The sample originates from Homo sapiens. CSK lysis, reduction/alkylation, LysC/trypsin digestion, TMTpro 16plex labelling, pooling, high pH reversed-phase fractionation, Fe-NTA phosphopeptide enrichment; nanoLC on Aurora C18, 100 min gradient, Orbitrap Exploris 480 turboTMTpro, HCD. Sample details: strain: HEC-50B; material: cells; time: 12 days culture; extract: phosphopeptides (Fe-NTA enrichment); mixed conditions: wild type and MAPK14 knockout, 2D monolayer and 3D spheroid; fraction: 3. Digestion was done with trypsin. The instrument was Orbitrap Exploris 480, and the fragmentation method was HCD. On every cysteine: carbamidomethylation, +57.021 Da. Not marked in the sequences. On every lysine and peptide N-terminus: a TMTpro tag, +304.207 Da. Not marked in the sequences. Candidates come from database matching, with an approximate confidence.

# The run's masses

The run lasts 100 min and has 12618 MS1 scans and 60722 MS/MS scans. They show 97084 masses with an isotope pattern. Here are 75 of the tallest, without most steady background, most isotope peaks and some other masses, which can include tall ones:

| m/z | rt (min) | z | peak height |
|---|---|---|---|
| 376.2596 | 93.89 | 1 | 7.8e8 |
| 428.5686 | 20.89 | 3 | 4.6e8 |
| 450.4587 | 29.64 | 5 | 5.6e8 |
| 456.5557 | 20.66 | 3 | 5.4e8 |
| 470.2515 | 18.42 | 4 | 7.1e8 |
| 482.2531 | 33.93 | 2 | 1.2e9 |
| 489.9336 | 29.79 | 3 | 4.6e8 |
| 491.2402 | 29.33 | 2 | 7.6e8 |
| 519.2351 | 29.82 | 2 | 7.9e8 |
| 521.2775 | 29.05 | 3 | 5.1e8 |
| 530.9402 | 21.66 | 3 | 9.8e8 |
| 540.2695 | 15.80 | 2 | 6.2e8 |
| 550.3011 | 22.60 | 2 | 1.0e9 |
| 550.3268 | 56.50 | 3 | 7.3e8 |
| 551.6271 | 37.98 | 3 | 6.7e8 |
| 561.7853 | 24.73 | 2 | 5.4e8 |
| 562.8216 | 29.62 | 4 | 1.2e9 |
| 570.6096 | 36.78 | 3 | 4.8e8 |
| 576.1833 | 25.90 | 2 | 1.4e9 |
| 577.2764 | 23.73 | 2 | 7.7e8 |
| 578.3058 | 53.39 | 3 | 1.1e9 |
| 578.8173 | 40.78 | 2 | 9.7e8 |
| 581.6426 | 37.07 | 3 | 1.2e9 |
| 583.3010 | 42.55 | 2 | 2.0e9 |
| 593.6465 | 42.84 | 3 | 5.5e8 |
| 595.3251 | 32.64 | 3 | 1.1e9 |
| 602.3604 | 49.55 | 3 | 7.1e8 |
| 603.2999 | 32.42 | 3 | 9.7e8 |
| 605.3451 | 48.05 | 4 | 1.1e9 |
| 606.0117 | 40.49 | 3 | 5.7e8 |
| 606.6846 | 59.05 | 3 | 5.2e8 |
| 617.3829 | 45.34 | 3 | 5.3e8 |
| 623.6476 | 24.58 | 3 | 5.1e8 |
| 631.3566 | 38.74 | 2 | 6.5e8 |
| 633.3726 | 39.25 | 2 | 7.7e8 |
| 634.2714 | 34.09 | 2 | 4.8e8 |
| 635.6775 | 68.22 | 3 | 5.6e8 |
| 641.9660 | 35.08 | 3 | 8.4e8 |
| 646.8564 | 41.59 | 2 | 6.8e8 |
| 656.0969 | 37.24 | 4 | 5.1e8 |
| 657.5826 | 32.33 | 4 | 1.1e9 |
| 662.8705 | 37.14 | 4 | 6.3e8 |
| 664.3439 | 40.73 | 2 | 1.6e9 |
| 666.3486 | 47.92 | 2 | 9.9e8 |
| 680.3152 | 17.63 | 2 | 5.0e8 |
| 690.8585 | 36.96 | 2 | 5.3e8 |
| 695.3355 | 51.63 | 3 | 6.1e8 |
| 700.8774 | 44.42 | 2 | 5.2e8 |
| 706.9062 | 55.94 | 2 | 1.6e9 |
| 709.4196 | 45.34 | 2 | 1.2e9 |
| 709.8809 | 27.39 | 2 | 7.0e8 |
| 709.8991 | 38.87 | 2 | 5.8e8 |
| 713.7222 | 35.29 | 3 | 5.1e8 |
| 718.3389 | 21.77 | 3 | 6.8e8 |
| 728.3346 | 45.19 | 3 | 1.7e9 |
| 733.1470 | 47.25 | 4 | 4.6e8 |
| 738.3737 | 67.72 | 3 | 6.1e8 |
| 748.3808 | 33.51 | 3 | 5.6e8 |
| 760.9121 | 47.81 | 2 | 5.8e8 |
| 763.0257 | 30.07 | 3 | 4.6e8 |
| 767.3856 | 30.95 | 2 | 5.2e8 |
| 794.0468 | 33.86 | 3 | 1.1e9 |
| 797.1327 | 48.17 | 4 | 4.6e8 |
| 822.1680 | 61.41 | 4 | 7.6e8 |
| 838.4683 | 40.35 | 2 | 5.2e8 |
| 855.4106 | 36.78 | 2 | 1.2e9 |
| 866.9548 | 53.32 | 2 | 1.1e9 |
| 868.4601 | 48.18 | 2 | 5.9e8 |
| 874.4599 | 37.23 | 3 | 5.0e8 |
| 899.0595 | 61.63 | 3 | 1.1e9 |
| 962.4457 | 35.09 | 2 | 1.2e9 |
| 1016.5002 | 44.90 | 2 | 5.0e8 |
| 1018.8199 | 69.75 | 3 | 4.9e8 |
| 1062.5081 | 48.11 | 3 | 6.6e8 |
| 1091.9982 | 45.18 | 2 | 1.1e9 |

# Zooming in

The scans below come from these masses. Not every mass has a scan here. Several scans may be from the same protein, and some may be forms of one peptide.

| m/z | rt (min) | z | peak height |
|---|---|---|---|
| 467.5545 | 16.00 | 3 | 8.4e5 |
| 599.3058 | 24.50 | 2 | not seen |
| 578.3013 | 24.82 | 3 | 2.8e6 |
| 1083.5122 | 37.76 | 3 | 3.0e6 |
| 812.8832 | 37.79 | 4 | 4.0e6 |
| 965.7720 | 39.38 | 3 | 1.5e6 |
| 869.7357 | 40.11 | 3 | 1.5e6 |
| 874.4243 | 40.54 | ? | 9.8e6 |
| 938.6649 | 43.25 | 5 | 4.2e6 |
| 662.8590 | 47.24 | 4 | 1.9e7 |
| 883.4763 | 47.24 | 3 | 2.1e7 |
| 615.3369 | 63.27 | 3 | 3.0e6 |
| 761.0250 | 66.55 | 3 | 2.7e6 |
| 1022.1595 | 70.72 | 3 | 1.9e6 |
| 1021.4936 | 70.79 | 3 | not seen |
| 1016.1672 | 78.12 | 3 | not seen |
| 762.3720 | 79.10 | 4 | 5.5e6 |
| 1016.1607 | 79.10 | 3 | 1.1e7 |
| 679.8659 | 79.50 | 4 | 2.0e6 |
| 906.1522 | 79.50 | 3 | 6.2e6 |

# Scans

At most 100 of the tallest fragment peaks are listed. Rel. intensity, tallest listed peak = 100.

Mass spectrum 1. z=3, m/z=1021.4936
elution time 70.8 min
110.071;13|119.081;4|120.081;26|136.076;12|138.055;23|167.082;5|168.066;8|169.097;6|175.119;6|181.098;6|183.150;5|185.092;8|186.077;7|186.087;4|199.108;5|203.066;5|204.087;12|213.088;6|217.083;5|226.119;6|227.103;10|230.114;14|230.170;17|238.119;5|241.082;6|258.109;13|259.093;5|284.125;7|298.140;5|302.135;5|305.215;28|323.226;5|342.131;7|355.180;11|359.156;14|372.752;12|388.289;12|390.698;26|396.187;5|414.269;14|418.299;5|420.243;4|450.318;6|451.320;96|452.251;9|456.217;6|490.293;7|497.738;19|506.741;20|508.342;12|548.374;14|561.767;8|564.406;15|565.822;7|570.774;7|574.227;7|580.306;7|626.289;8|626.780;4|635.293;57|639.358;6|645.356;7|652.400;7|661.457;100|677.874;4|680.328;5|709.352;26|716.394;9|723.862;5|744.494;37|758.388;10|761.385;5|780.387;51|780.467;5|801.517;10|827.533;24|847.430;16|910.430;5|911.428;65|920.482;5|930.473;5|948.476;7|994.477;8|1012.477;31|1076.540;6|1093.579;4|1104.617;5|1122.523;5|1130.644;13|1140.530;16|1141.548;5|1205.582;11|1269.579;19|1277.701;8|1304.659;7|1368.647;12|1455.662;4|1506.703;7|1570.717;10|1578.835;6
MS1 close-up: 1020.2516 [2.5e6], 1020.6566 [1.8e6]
Proposed sequence: M(ox)QEAMTQEVSDVFSDTTT(ph)PIK
ID confidence: fairly high
Source protein: Vinculin (VCL, P18206)
Peaks accounted for: {"661.457": "y3", "451.320": "y1", "911.428": "b5", "780.387": "b4", "744.494": "y4-H3PO4", "1012.477": "b6", "305.215": "intact tag", "709.352": "b3", "120.081": "imm. F", "1269.579": "b8", "1140.530": "b7", "847.430": "b5-CH4SO", "564.406": "y2", "230.114": "int TQ", "359.156": "int TQE", "258.109": "int QE", "1368.647": "b9", "372.752": "y4-H3PO4 2+", "1205.582": "b8-CH4SO", "1570.717": "b11", "452.251": "b1", "716.394": "b4-CH4SO", "994.477": "b6-H2O", "580.306": "b2", "1506.703": "b11-CH4SO", "948.476": "b6-CH4SO", "284.125": "int VSD-H2O", "645.356": "b3-CH4SO", "1076.540": "b7-CH4SO", "302.135": "int VSD", "217.083": "int DT", "1122.523": "b7-H2O", "203.066": "int SD", "1455.662": "b10"}

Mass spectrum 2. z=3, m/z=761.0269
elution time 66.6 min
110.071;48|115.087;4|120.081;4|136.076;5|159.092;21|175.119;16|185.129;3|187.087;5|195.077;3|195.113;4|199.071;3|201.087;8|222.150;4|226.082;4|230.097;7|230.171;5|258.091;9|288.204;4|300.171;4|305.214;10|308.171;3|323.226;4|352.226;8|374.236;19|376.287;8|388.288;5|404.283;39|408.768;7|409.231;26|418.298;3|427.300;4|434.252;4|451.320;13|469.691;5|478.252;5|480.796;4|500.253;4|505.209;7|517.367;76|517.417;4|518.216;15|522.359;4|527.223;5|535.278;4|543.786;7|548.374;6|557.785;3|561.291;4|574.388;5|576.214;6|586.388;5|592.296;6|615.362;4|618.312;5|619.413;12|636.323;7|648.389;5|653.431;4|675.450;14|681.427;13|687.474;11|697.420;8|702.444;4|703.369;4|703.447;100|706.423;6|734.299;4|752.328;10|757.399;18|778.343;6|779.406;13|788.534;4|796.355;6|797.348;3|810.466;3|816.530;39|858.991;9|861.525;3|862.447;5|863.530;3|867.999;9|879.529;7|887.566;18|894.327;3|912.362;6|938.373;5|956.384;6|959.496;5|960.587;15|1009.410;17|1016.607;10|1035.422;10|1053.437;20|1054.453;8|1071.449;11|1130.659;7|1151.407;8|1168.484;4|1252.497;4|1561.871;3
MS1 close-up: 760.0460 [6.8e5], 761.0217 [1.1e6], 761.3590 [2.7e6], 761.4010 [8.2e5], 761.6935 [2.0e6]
Proposed sequence: VLWLAENPCCGTS(ph)PHR
ID confidence: high
Source protein: Cilia- and flagella-associated protein 410 (CFAP410, O43822)
Peaks accounted for: {"703.447": "b3", "517.367": "b2", "110.071": "imm. H", "404.283": "b1", "816.530": "b4", "409.231": "y3", "159.092": "imm. W", "1053.437": "y9-H3PO4", "887.566": "b5", "175.119": "y1", "675.450": "a3", "305.214": "intact tag", "1016.607": "b6", "258.091": "int PC", "376.287": "a1", "1151.407": "y9", "201.087": "int AE", "230.097": "int PC-CO", "1130.659": "b7", "636.323": "y6-H3PO4", "796.355": "y7-H3PO4", "576.214": "y9 2+", "956.384": "y8-H3PO4", "478.252": "y4-H3PO4", "527.223": "y9-H3PO4 2+", "788.534": "a4", "734.299": "y6", "500.253": "int WLAE", "300.171": "int LW", "894.327": "y7", "185.129": "int LA"}

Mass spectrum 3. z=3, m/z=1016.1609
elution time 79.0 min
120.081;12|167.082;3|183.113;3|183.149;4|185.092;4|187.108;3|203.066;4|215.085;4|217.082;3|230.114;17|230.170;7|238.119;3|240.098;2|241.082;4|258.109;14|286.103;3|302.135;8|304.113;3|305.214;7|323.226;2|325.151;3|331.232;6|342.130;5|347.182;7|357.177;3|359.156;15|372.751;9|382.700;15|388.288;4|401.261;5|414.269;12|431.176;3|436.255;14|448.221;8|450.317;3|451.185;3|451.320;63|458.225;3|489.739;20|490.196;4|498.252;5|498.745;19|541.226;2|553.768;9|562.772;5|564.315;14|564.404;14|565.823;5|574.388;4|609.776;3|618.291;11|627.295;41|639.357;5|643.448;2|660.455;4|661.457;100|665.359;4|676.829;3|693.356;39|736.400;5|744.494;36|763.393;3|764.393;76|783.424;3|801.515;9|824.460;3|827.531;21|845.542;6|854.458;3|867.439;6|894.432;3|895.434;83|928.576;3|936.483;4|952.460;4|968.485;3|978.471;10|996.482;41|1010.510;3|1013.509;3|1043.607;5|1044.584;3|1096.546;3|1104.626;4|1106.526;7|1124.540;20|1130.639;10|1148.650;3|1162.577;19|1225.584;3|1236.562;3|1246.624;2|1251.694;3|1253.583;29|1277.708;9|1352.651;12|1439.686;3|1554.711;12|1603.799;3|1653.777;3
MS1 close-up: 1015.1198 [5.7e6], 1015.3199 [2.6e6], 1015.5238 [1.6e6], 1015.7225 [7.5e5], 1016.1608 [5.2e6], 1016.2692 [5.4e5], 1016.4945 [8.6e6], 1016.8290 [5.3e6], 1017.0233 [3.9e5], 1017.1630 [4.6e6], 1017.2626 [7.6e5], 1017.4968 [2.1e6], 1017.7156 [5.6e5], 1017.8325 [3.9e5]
Relative to scan 1, this peptide measures about 16.00 Da lighter. Shared peaks include that scan's y1, y2 and y3. Moved by the same mass: scan 1's b1 to 436.255, b2 to 564.315, b3 to 693.356, b4 to 764.393, b5 to 895.434.
Proposed sequence: MQEAMTQEVSDVFSDTTT(ph)PIK
ID confidence: high
Source protein: Vinculin (VCL, P18206)
Peaks accounted for: {"661.457": "y3", "895.434": "b5", "764.393": "b4", "451.320": "y1", "996.482": "b6", "693.356": "b3", "744.494": "y4-H3PO4", "1253.583": "b8", "1124.540": "b7", "230.114": "int TQ", "359.156": "int TQE", "258.109": "int QE", "436.255": "b1", "564.315": "b2", "564.404": "y2", "1352.651": "b9", "1554.711": "b11", "120.081": "imm. F", "978.471": "b6-H2O", "372.751": "y4-H3PO4 2+", "302.135": "int VSD", "305.214": "intact tag", "1106.526": "b7-H2O", "331.232": "y3 2+", "845.542": "y5-H3PO4", "867.439": "a5", "736.400": "a4", "665.359": "a3", "203.066": "int SD", "490.196": "int MTQE", "217.082": "int DT", "304.113": "int SDT", "187.108": "int VS", "1225.584": "a8", "1653.777": "b12", "357.177": "int QEV", "1439.686": "b10", "458.225": "int TQEV", "968.485": "a6", "431.176": "int EVSD", "824.460": "y4-H2O", "1148.650": "y8-H3PO4", "451.185": "int FSDT", "1236.562": "b8-NH3", "1096.546": "a7", "286.103": "int SDT-H2O", "1246.624": "y8", "643.448": "y3-H2O", "240.098": "int QE-H2O"}

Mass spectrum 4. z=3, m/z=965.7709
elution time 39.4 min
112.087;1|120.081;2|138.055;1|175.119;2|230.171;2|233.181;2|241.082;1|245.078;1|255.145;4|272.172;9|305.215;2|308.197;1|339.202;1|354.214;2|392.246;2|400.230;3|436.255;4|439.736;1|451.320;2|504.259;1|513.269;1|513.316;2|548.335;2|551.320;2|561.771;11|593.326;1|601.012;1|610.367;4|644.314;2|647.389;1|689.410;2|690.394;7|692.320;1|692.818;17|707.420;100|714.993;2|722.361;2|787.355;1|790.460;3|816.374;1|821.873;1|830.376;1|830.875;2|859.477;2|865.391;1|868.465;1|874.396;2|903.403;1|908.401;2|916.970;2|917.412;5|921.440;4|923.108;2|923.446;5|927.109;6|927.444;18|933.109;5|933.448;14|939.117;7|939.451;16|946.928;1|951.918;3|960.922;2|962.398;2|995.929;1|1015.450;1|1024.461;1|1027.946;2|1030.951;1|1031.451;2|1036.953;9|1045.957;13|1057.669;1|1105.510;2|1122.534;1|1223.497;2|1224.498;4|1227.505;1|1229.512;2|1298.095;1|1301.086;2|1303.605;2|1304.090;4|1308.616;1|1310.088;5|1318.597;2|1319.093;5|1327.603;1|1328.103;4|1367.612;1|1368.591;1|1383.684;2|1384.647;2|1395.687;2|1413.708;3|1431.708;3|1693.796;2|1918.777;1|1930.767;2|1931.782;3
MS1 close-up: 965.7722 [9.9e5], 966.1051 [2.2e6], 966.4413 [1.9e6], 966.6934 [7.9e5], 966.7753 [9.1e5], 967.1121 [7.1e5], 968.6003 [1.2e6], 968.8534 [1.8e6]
Proposed sequence: SSNEREDFDSTSSSSST(ph)PPLQPR
ID confidence: medium
Other contenders: SSNEREDFDSTSSS(ph)SSTPPLQPR [very low]
Source protein: Cullin-4B (CUL4B, Q13620)
Fragments explained for the first candidate: {"707.420": "y6", "692.818": "b9 2+", "933.448": "precursor-H3PO4 3+ 13C", "1045.957": "b17-H3PO4 2+", "561.771": "b7 2+", "272.172": "y2", "690.394": "y6-NH3", "917.412": "b14 2+", "933.109": "precursor-H3PO4 3+", "436.255": "int PPLQ", "255.145": "y2-NH3", "610.367": "y5", "1413.708": "y14-H3PO4", "790.460": "y7-H3PO4", "400.230": "y3", "951.918": "b15-H2O 2+", "960.922": "b15 2+", "175.119": "y1", "1105.510": "b7-NH3", "305.215": "intact tag", "908.401": "b14-H2O 2+", "722.361": "b4", "354.214": "y6 2+", "392.246": "b1", "830.875": "b12 2+ 13C", "513.316": "y4", "120.081": "imm. F", "995.929": "b16-NH3 2+", "112.087": "imm. R-NH3", "1122.534": "b7", "245.078": "int ED", "308.197": "int PPL", "504.259": "b6 2+", "593.326": "b3", "1367.612": "b9-NH3", "830.376": "b12 2+", "439.736": "b5 2+", "339.202": "int PLQ"}

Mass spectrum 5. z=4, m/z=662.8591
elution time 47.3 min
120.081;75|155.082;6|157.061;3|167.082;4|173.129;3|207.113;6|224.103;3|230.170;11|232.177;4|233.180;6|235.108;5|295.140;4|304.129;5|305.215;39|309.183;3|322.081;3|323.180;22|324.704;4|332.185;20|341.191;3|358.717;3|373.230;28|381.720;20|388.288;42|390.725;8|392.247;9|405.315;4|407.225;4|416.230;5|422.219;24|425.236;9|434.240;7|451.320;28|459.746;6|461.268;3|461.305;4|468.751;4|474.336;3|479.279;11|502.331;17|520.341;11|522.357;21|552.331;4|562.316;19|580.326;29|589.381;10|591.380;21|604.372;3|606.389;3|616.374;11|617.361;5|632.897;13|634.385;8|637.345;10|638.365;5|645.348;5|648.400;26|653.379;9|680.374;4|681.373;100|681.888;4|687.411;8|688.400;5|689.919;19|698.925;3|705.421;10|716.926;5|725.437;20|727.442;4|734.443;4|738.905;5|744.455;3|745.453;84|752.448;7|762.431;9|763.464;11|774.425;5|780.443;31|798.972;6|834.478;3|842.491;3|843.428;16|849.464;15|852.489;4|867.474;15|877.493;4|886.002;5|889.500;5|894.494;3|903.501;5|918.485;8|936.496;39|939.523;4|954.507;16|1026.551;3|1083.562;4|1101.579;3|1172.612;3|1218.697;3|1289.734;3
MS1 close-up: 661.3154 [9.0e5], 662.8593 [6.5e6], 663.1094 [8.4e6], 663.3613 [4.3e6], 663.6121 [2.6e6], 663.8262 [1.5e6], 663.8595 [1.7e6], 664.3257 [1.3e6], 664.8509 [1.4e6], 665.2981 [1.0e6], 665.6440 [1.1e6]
Proposed sequence: SSTTVSSFANSKPGS(ph)AK
ID confidence: high
Source protein: Cullin-4B (CUL4B, Q13620)
Peaks accounted for: {"681.373": "b4", "745.453": "y5-H3PO4", "120.081": "imm. F", "936.496": "b7-H2O", "305.215": "intact tag", "780.443": "b5", "580.326": "b3", "373.230": "y5-H3PO4 2+", "451.320": "y1", "648.400": "y4-H3PO4", "422.219": "y5 2+", "522.357": "y2", "591.380": "y3-H3PO4", "725.437": "y9-H3PO4 2+", "562.316": "b3-H2O", "689.919": "y8-H3PO4 2+", "502.331": "int SK-H2O", "954.507": "b7", "843.428": "y5", "867.474": "b6", "849.464": "b6-H2O", "632.897": "y7-H3PO4 2+", "479.279": "b2", "616.374": "int NSK-H2O", "520.341": "int SK", "589.381": "y6-H3PO4 2+", "705.421": "int ANSK", "762.431": "b5-H2O", "392.247": "b1", "653.379": "a4", "634.385": "int NSK", "752.448": "a5", "155.082": "int PG", "798.972": "y10-H3PO4 2+", "207.113": "int SF-CO", "886.002": "y12-H3PO4 2+", "235.108": "int SF", "903.501": "b12 2+", "738.905": "y8 2+", "774.425": "y9 2+", "638.365": "y6 2+", "324.704": "y4-H3PO4 2+", "552.331": "a3", "681.888": "y7 2+", "1083.562": "b8-H2O", "1172.612": "b9", "842.491": "y11-H3PO4 2+", "894.494": "b12-H2O 2+", "322.081": "int PGS(ph)", "461.268": "b2-H2O", "1101.579": "b8"}

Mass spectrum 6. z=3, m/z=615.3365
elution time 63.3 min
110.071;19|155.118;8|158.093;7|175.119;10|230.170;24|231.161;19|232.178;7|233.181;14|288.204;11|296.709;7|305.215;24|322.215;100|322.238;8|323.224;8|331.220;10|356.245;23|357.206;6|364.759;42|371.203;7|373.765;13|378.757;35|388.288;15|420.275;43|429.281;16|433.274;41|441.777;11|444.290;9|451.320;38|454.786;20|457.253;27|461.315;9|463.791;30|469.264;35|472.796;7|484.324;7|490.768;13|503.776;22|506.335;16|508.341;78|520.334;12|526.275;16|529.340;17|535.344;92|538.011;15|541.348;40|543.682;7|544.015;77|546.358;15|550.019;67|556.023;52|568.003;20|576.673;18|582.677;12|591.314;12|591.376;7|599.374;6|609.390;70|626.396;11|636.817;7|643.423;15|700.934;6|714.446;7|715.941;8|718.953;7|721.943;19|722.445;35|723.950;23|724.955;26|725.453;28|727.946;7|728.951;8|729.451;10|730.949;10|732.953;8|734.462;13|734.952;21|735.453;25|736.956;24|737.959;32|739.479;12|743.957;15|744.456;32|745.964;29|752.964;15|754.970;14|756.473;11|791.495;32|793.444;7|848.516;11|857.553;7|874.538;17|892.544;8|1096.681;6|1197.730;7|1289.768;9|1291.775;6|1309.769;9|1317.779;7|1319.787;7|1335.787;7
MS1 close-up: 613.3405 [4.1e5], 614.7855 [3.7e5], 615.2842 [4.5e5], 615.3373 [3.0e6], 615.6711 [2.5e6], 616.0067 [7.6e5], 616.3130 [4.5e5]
Proposed sequence: RLS(ph)ITS(ph)LTGK
ID confidence: medium
Other contenders: RLS(ph)ITSLT(ph)GK [very low]
Source protein: DENN domain-containing protein 5B (DENND5B, Q6ZUT9)
Fragments explained for the first candidate: {"322.215": "b3-H3PO4 2+", "508.341": "y2", "609.390": "y3", "451.320": "y1", "469.264": "b5-H2O 2+", "378.757": "b4-H3PO4 2+", "791.495": "y5-H3PO4", "305.215": "intact tag", "231.161": "b1 2+", "429.281": "b5-H3PO4 2+", "643.423": "b3-H3PO4", "582.677": "precursor-H3PO4 3+", "461.315": "b1", "892.544": "y6-H3PO4", "857.553": "b5-H3PO4", "371.203": "b3 2+", "591.376": "y3-H2O"}

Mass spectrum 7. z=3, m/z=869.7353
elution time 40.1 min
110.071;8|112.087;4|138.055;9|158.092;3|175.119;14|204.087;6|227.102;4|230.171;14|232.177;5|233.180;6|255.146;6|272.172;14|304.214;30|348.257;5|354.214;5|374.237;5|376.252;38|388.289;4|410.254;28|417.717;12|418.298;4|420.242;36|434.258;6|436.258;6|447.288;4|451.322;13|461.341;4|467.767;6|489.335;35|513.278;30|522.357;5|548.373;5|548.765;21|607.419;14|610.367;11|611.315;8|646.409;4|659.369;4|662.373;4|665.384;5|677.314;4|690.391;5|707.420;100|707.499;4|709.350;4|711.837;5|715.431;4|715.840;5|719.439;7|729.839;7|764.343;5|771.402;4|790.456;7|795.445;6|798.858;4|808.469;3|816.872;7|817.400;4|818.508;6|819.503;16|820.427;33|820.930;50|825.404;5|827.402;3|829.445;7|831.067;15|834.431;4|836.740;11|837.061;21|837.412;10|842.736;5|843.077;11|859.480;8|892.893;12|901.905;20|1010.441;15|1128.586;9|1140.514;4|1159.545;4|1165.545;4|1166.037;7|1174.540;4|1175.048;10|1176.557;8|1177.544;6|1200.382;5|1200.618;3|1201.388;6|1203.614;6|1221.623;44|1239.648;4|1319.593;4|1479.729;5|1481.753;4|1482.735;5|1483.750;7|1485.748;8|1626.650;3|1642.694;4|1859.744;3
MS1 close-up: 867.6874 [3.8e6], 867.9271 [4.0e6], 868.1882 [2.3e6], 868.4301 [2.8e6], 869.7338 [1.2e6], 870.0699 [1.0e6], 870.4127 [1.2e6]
Proposed sequence: EREDFDSTSSSSS(ph)TPPLQPR
ID confidence: very low
Other contenders: EREDFDSTSSSSST(ph)PPLQPR [very low]; EREDFDSTSSS(ph)SSTPPLQPR [very low]; EREDFDS(ph)TSSSSSTPPLQPR [very low]
Source protein: Cullin-4B (CUL4B, Q13620), if the peptide is right
Fragments explained for the first candidate: {"707.420": "y6", "548.765": "b6 2+", "901.905": "b14-H3PO4 2+", "272.172": "y2", "175.119": "y1", "417.717": "b4 2+", "610.367": "y5", "729.839": "b10 2+", "816.872": "b12 2+", "790.456": "y7-H2O", "436.258": "int PPLQ", "434.258": "b1", "255.146": "y2-NH3", "690.391": "y6-NH3", "354.214": "y6 2+", "764.343": "b11-H2O 2+", "677.314": "b9-H2O 2+", "1165.545": "b7-H2O", "112.087": "imm. R-NH3", "817.400": "b4-NH3", "834.431": "b4", "158.092": "y1-NH3", "808.469": "y7"}

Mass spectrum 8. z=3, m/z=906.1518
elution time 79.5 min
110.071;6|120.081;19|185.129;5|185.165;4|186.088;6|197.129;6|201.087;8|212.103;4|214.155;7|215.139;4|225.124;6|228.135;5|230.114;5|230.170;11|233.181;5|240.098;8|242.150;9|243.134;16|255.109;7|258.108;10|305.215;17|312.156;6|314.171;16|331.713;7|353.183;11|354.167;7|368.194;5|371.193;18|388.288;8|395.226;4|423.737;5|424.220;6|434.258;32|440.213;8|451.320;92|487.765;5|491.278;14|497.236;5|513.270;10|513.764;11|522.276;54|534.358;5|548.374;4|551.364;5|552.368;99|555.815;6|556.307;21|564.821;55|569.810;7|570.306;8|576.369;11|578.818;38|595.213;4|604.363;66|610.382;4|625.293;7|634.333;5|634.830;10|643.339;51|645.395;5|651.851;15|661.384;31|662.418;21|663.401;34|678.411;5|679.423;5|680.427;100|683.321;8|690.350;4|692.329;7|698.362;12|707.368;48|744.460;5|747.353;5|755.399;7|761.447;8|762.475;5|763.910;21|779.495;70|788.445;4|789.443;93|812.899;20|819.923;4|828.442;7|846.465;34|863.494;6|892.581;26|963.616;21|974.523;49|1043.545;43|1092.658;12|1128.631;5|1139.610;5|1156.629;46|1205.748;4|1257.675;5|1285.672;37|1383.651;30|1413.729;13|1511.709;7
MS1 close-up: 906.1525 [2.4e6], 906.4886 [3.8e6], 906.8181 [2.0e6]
Proposed sequence: EGLGQGQS(ph)LEQLEALVQTK
ID confidence: high
Source protein: Homer protein homolog 3 (HOMER3, Q9NSC5)
Peaks accounted for: {"680.427": "y3", "552.368": "y2", "789.443": "b5", "451.320": "y1", "779.495": "y4", "604.363": "b3", "974.523": "b7", "1156.629": "b9-H3PO4", "1043.545": "b8-H3PO4", "1285.672": "b10-H3PO4", "846.465": "b6", "663.401": "y3-NH3", "434.258": "b1", "661.384": "b4", "1383.651": "b10", "892.581": "y5", "963.616": "y6", "662.418": "y3-H2O", "371.193": "int LEQ", "305.215": "intact tag", "314.171": "int LEA", "243.134": "int LE", "491.278": "b2", "1413.729": "b11-H3PO4", "1092.658": "y7", "353.183": "int LEQ-H2O", "576.369": "a3", "258.108": "int EQ", "242.150": "int QL", "761.447": "a5", "201.087": "int EA", "240.098": "int EQ-H2O", "1511.709": "b11", "214.155": "int QL-CO", "331.713": "y3-H2O 2+", "186.088": "int GQ", "225.124": "int LE-H2O", "228.135": "int VQ", "534.358": "y2-H2O", "762.475": "y4-NH3", "230.114": "int QT", "185.129": "int AL", "212.103": "int QT-H2O", "215.139": "int LE-CO", "1205.748": "y8"}

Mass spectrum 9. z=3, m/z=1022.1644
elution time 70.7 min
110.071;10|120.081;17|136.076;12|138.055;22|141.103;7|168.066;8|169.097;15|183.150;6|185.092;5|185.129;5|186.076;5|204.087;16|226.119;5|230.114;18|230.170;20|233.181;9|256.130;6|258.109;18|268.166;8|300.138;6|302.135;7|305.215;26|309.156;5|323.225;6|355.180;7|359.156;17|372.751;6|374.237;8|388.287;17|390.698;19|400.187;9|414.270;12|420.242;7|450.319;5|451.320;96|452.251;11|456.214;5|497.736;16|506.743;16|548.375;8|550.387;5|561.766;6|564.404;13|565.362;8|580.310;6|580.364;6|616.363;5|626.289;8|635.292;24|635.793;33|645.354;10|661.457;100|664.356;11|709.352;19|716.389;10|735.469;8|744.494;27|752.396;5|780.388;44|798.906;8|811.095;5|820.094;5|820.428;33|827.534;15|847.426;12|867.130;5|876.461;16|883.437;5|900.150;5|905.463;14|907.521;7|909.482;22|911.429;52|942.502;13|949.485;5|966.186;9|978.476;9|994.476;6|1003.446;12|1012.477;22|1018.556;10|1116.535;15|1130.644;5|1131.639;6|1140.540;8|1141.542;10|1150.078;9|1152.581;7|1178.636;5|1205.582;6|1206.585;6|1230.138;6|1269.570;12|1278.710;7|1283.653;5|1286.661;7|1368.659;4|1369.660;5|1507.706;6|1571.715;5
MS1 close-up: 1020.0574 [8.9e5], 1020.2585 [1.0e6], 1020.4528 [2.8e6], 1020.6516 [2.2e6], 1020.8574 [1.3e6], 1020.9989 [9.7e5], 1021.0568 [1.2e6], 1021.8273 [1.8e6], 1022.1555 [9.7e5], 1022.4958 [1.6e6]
Proposed sequence: M(ox)QEAMTQEVSDVFSDTTT(ph)PIK with an M+2 precursor
ID confidence: fairly high
Source protein: Vinculin (VCL, P18206)
Peaks accounted for: {"661.457": "y3", "451.320": "y1", "911.429": "b5", "780.388": "b4", "744.494": "y4-H3PO4", "305.215": "intact tag", "1012.477": "b6", "709.352": "b3", "359.156": "int TQE", "120.081": "imm. F", "564.404": "y2", "1269.570": "b8", "847.426": "b5-CH4SO", "452.251": "b1", "716.389": "b4-CH4SO", "645.354": "b3-CH4SO", "1141.542": "b7 13C", "1140.540": "b7", "302.135": "int VSD", "1206.585": "b8-CH4SO 13C", "1205.582": "b8-CH4SO", "372.751": "y4-H3PO4 2+", "580.310": "b2", "994.476": "b6-H2O", "752.396": "a4", "1369.660": "b9 13C", "883.437": "a5", "1368.659": "b9"}

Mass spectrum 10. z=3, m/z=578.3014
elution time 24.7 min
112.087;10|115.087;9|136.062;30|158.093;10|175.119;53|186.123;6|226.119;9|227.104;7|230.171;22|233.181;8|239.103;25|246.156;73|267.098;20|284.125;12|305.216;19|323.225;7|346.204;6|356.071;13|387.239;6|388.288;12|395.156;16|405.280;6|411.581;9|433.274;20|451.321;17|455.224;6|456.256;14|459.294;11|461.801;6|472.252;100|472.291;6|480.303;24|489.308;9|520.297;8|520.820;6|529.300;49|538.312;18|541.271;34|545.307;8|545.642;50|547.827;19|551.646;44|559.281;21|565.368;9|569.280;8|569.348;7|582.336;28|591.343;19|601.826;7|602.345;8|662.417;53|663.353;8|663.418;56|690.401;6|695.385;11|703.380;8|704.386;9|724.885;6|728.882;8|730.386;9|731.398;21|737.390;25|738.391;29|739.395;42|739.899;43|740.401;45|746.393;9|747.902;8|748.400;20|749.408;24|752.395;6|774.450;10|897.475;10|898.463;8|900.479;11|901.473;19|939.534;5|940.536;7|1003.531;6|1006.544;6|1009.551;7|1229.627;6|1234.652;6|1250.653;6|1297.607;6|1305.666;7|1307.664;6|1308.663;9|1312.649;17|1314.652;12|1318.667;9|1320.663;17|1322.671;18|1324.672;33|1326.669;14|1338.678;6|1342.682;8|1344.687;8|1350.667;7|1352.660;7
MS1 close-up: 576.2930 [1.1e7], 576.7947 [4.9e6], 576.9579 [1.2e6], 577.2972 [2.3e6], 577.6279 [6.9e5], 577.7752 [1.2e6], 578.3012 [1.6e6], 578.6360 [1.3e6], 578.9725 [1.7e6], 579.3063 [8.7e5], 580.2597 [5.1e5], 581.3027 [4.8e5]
Proposed sequence: QGKGDS(ph)PEAR
ID confidence: fairly high
Source protein: Vinculin (VCL, P18206)
Peaks accounted for: {"472.252": "y4", "246.156": "y2", "175.119": "y1", "545.642": "precursor-H3PO4 3+", "541.271": "y5-H3PO4", "582.336": "b6-H3PO4 2+", "433.274": "b1", "305.216": "intact tag", "547.827": "b5 2+", "695.385": "b8-H3PO4 2+", "158.093": "y1-NH3", "112.087": "imm. R-NH3", "601.826": "y9-H3PO4 2+", "455.224": "y4-NH3", "461.801": "b3 2+", "405.280": "a1"}

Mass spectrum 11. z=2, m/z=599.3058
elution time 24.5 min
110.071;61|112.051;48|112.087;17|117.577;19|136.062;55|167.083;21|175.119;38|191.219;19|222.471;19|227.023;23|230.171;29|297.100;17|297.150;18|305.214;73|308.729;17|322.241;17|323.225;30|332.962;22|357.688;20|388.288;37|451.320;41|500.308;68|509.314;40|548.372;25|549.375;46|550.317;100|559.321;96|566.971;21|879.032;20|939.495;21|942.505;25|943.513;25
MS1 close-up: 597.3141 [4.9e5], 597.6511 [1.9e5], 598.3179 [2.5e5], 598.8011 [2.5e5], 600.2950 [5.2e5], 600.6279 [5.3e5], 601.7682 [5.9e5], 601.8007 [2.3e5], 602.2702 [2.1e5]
Proposed sequence: unidentified

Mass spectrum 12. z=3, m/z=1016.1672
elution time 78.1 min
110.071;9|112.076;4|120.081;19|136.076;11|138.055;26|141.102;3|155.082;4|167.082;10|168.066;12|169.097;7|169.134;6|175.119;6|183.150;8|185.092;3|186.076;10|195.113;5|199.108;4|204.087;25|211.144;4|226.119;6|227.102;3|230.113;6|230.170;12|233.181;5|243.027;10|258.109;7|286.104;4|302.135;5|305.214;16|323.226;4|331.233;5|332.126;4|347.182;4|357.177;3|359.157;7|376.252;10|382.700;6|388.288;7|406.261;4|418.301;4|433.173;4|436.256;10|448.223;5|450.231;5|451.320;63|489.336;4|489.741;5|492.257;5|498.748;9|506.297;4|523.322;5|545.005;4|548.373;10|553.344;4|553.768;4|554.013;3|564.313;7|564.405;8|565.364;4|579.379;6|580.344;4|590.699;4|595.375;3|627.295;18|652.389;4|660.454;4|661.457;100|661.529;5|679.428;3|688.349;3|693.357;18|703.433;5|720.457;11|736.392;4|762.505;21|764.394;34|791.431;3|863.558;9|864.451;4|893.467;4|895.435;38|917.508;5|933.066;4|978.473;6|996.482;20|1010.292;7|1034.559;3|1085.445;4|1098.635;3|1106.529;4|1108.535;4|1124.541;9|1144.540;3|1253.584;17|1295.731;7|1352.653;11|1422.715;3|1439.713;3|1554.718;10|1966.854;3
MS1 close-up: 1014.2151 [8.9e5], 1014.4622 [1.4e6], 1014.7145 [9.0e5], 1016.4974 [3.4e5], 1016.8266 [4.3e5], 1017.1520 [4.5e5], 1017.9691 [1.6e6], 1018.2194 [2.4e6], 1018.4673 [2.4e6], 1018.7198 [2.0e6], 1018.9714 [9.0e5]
The same precursor as scan 3. A modification may sit on another residue here, which would move the fragments between the two sites. Recurring here: scan 3's b7, b8, b9, b11, y1, y2, y3 and y3 2+.
Proposed sequence: MQEAMTQEVSDVFS(ph)DTTTPIK
ID confidence: medium
Other contenders: MQEAMTQEVSDVFSDT(ph)TTPIK [very low]
Source protein: Vinculin (VCL, P18206)
Fragments explained for the first candidate: {"661.457": "y3", "451.320": "y1", "895.435": "b5", "764.394": "b4", "762.505": "y4", "996.482": "b6", "120.081": "imm. F", "693.357": "b3", "1253.584": "b8", "305.214": "intact tag", "1352.653": "b9", "436.256": "b1", "1554.718": "b11", "1124.541": "b7", "863.558": "y5", "183.150": "int PI-CO", "564.405": "y2", "258.109": "int QE", "564.313": "b2", "359.157": "int TQE", "230.113": "int TQ", "978.473": "b6-H2O", "302.135": "int VSD", "331.233": "y3 2+", "199.108": "int TP", "1106.529": "b7-H2O", "332.126": "int EAM", "211.144": "int PI", "433.173": "int EAMT", "688.349": "y9-H2O 2+", "357.177": "int QEV"}

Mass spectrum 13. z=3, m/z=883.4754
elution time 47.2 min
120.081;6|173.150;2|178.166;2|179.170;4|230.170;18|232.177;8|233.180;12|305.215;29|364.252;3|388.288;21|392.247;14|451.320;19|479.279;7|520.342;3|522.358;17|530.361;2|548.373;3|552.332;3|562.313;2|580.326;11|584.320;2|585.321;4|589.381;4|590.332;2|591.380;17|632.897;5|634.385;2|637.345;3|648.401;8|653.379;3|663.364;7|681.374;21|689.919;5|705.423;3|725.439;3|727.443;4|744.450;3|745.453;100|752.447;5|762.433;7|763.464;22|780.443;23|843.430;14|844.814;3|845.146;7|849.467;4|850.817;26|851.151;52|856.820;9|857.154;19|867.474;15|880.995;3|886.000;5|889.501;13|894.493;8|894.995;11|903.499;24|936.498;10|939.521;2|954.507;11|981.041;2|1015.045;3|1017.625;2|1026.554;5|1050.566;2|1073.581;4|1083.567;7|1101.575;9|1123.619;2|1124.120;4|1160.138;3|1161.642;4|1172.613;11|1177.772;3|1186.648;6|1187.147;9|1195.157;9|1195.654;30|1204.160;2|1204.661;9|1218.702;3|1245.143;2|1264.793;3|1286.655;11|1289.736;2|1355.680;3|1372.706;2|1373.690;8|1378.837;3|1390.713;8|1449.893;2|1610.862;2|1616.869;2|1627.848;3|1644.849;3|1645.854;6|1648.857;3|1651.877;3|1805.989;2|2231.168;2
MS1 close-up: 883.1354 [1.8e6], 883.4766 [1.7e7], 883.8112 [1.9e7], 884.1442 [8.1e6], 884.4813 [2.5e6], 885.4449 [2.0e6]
Same neutral mass as scan 5, at another charge and at about the same time. The peaks in common include that scan's b6, b7, b8, b9, b12 2+, y1, y2 and y5.
Proposed sequence: SSTTVSSFANSKPGS(ph)AK
ID confidence: high
Source protein: Cullin-4B (CUL4B, Q13620)
Peaks accounted for: {"745.453": "y5-H3PO4", "851.151": "precursor-H3PO4 3+ 13C", "305.215": "intact tag", "850.817": "precursor-H3PO4 3+", "903.499": "b12 2+", "780.443": "b5", "681.374": "b4", "451.320": "y1", "591.380": "y3-H3PO4", "522.358": "y2", "867.474": "b6", "392.247": "b1", "843.430": "y5", "1172.613": "b9", "954.507": "b7", "580.326": "b3", "1286.655": "b10", "894.995": "b12-H2O 2+ 13C", "936.498": "b7-H2O", "1101.575": "b8", "1373.690": "b11", "894.493": "b12-H2O 2+", "648.401": "y4-H3PO4", "479.279": "b2", "1083.567": "b8-H2O", "663.364": "b4-H2O", "762.433": "b5-H2O", "120.081": "imm. F", "632.897": "y7-H3PO4 2+", "752.447": "a5", "689.919": "y8-H3PO4 2+", "886.000": "y12-H3PO4 2+", "1073.581": "a8", "589.381": "y6-H3PO4 2+", "849.467": "b6-H2O", "520.342": "int SK", "725.439": "y9-H3PO4 2+", "1015.045": "b15-H3PO4 2+", "653.379": "a4", "552.332": "a3", "1264.793": "y7-H3PO4", "1378.837": "y8-H3PO4", "1355.680": "b11-H2O", "364.252": "a1", "705.423": "int ANSK", "1805.989": "b12", "634.385": "int NSK", "1050.566": "b16-H3PO4 2+", "562.313": "b3-H2O", "530.361": "int KP"}

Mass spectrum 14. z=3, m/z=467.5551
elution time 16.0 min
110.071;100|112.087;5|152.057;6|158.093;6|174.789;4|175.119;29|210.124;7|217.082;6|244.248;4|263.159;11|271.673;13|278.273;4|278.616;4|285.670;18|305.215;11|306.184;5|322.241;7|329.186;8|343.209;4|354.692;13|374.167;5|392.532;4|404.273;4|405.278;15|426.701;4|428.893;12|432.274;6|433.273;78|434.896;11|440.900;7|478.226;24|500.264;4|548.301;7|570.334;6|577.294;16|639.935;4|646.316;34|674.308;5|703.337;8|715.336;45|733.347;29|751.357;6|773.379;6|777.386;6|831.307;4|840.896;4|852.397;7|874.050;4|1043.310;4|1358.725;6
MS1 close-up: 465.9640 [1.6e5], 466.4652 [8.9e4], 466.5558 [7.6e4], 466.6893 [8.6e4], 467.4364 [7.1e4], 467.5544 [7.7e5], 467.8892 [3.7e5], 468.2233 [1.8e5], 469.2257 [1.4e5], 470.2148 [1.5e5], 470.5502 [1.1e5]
Proposed sequence: QHSS(ph)VSSER
ID confidence: high
Source protein: Interferon regulatory factor 9 (IRF9, Q00978)
Peaks accounted for: {"110.071": "imm. H", "433.273": "b1", "646.316": "y6-H3PO4", "175.119": "y1", "733.347": "y7-H3PO4", "478.226": "y4", "285.670": "b2 2+", "577.294": "y5", "405.278": "a1", "305.215": "intact tag", "434.896": "precursor-H3PO4 3+", "329.186": "b3 2+", "570.334": "b2", "158.093": "y1-NH3", "217.082": "int SE", "112.087": "imm. R-NH3", "374.167": "y3-NH3", "500.264": "b7-H3PO4 2+"}

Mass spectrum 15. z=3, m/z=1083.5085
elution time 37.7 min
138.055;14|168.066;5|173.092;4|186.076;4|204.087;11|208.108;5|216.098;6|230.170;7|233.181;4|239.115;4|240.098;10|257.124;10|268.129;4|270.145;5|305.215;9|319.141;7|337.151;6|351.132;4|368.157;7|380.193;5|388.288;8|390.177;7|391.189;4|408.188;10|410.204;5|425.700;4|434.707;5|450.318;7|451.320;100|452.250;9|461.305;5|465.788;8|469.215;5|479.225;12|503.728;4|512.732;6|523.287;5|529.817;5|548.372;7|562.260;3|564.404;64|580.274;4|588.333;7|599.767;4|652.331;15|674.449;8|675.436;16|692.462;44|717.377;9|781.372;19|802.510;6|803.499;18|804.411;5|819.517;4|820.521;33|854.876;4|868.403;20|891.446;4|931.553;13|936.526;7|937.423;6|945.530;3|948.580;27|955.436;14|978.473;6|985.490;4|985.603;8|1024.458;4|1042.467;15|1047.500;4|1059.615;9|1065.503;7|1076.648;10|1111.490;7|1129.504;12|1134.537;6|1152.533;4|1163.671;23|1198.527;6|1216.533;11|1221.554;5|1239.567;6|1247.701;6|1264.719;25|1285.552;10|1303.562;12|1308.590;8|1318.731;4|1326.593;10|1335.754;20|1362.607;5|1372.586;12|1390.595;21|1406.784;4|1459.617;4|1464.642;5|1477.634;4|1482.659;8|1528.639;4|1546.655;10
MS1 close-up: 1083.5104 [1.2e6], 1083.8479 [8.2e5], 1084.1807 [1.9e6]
Proposed sequence: M(ox)AEESSSSSSSSS(ph)PTAATSQQQQLK
ID confidence: fairly high
Other contenders: M(ox)AEESSSSSSSSSPT(ph)AATSQQQQLK [very low]
Source protein: Cullin-4B (CUL4B, Q13620)
Fragments explained for the first candidate: {"451.320": "y1", "564.404": "y2", "692.462": "y3", "820.521": "y4", "948.580": "y5", "1264.719": "y8", "1163.671": "y7", "1390.595": "b11", "1335.754": "y9", "868.403": "b5", "781.372": "b4", "803.499": "y4-NH3", "675.436": "y3-NH3", "1042.467": "b7", "652.331": "b3", "955.436": "b6", "931.553": "y5-NH3", "1372.586": "b11-H2O", "1129.504": "b8", "1303.562": "b10", "1216.533": "b9", "1285.552": "b10-H2O", "1546.655": "b13-H3PO4", "1076.648": "y6", "257.124": "int QQ", "1326.593": "b11-CH4SO", "305.215": "intact tag", "717.377": "b4-CH4SO", "1059.615": "y6-NH3", "452.250": "b1", "674.449": "y3-H2O", "588.333": "b3-CH4SO", "1065.503": "b8-CH4SO", "1111.490": "b8-H2O", "216.098": "int SQ", "1198.527": "b9-H2O", "1247.701": "y8-NH3", "802.510": "y4-H2O", "937.423": "b6-H2O", "978.473": "b7-CH4SO", "1239.567": "b10-CH4SO", "270.145": "int PTA", "523.287": "b2", "804.411": "b5-CH4SO", "1362.607": "a11", "1152.533": "b9-CH4SO", "173.092": "int TA", "1477.634": "b12", "1459.617": "b12-H2O", "1406.784": "y10", "1024.458": "b7-H2O", "1318.731": "y9-NH3"}

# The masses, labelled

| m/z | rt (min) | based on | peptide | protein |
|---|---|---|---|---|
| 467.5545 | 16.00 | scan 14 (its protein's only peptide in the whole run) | QHSS(ph)VSSER | IRF9 (rests on one peptide) |
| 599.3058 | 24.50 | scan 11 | no label | - |
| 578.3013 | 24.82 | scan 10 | QGKGDS(ph)PEAR | VCL |
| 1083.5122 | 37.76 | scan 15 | M(ox)AEESSSSSSSSS(ph)PTAATSQQQQLK (site uncertain) | CUL4B |
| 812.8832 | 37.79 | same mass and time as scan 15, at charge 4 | M(ox)AEESSSSSSSSS(ph)PTAATSQQQQLK (site uncertain) | CUL4B |
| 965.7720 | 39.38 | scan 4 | SSNEREDFDSTSSSSST(ph)PPLQPR (site uncertain) | CUL4B |
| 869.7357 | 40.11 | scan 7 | EREDFDSTSSSSS(ph)TPPLQPR (only a guess) | CUL4B, if the peptide is right |
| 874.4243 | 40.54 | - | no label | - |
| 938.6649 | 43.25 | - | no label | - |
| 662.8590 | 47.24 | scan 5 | SSTTVSSFANSKPGS(ph)AK | CUL4B |
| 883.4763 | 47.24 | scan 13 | SSTTVSSFANSKPGS(ph)AK | CUL4B |
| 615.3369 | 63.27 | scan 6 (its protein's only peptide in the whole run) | RLS(ph)ITS(ph)LTGK (site uncertain) | DENND5B (rests on one peptide) |
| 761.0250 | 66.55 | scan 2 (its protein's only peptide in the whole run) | VLWLAENPCCGTS(ph)PHR | CFAP410 (rests on one peptide) |
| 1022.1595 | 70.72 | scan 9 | M(ox)QEAMTQEVSDVFSDTTT(ph)PIK with an M+2 precursor | VCL |
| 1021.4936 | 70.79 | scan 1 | M(ox)QEAMTQEVSDVFSDTTT(ph)PIK | VCL |
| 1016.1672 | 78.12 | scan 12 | MQEAMTQEVSDVFS(ph)DTTTPIK (site uncertain) | VCL |
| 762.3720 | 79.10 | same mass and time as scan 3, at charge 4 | MQEAMTQEVSDVFSDTTT(ph)PIK | VCL |
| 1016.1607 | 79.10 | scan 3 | MQEAMTQEVSDVFSDTTT(ph)PIK | VCL |
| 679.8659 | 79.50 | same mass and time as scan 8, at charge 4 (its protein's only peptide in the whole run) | EGLGQGQS(ph)LEQLEALVQTK | HOMER3 (rests on one peptide) |
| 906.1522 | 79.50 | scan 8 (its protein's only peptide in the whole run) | EGLGQGQS(ph)LEQLEALVQTK | HOMER3 (rests on one peptide) |

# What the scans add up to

- Scans 1, 3, 9, 10 and 12: 2 peptides of Vinculin (VCL, P18206). These scans cover residues 451-460 and 587-607 of its 1134 residues.
- Scans 4, 5, 13 and 15: 3 peptides of Cullin-4B (CUL4B, Q13620). These scans cover residues 69-91, 134-158 and 179-195 of its 913 residues. Scan 7 may belong here too.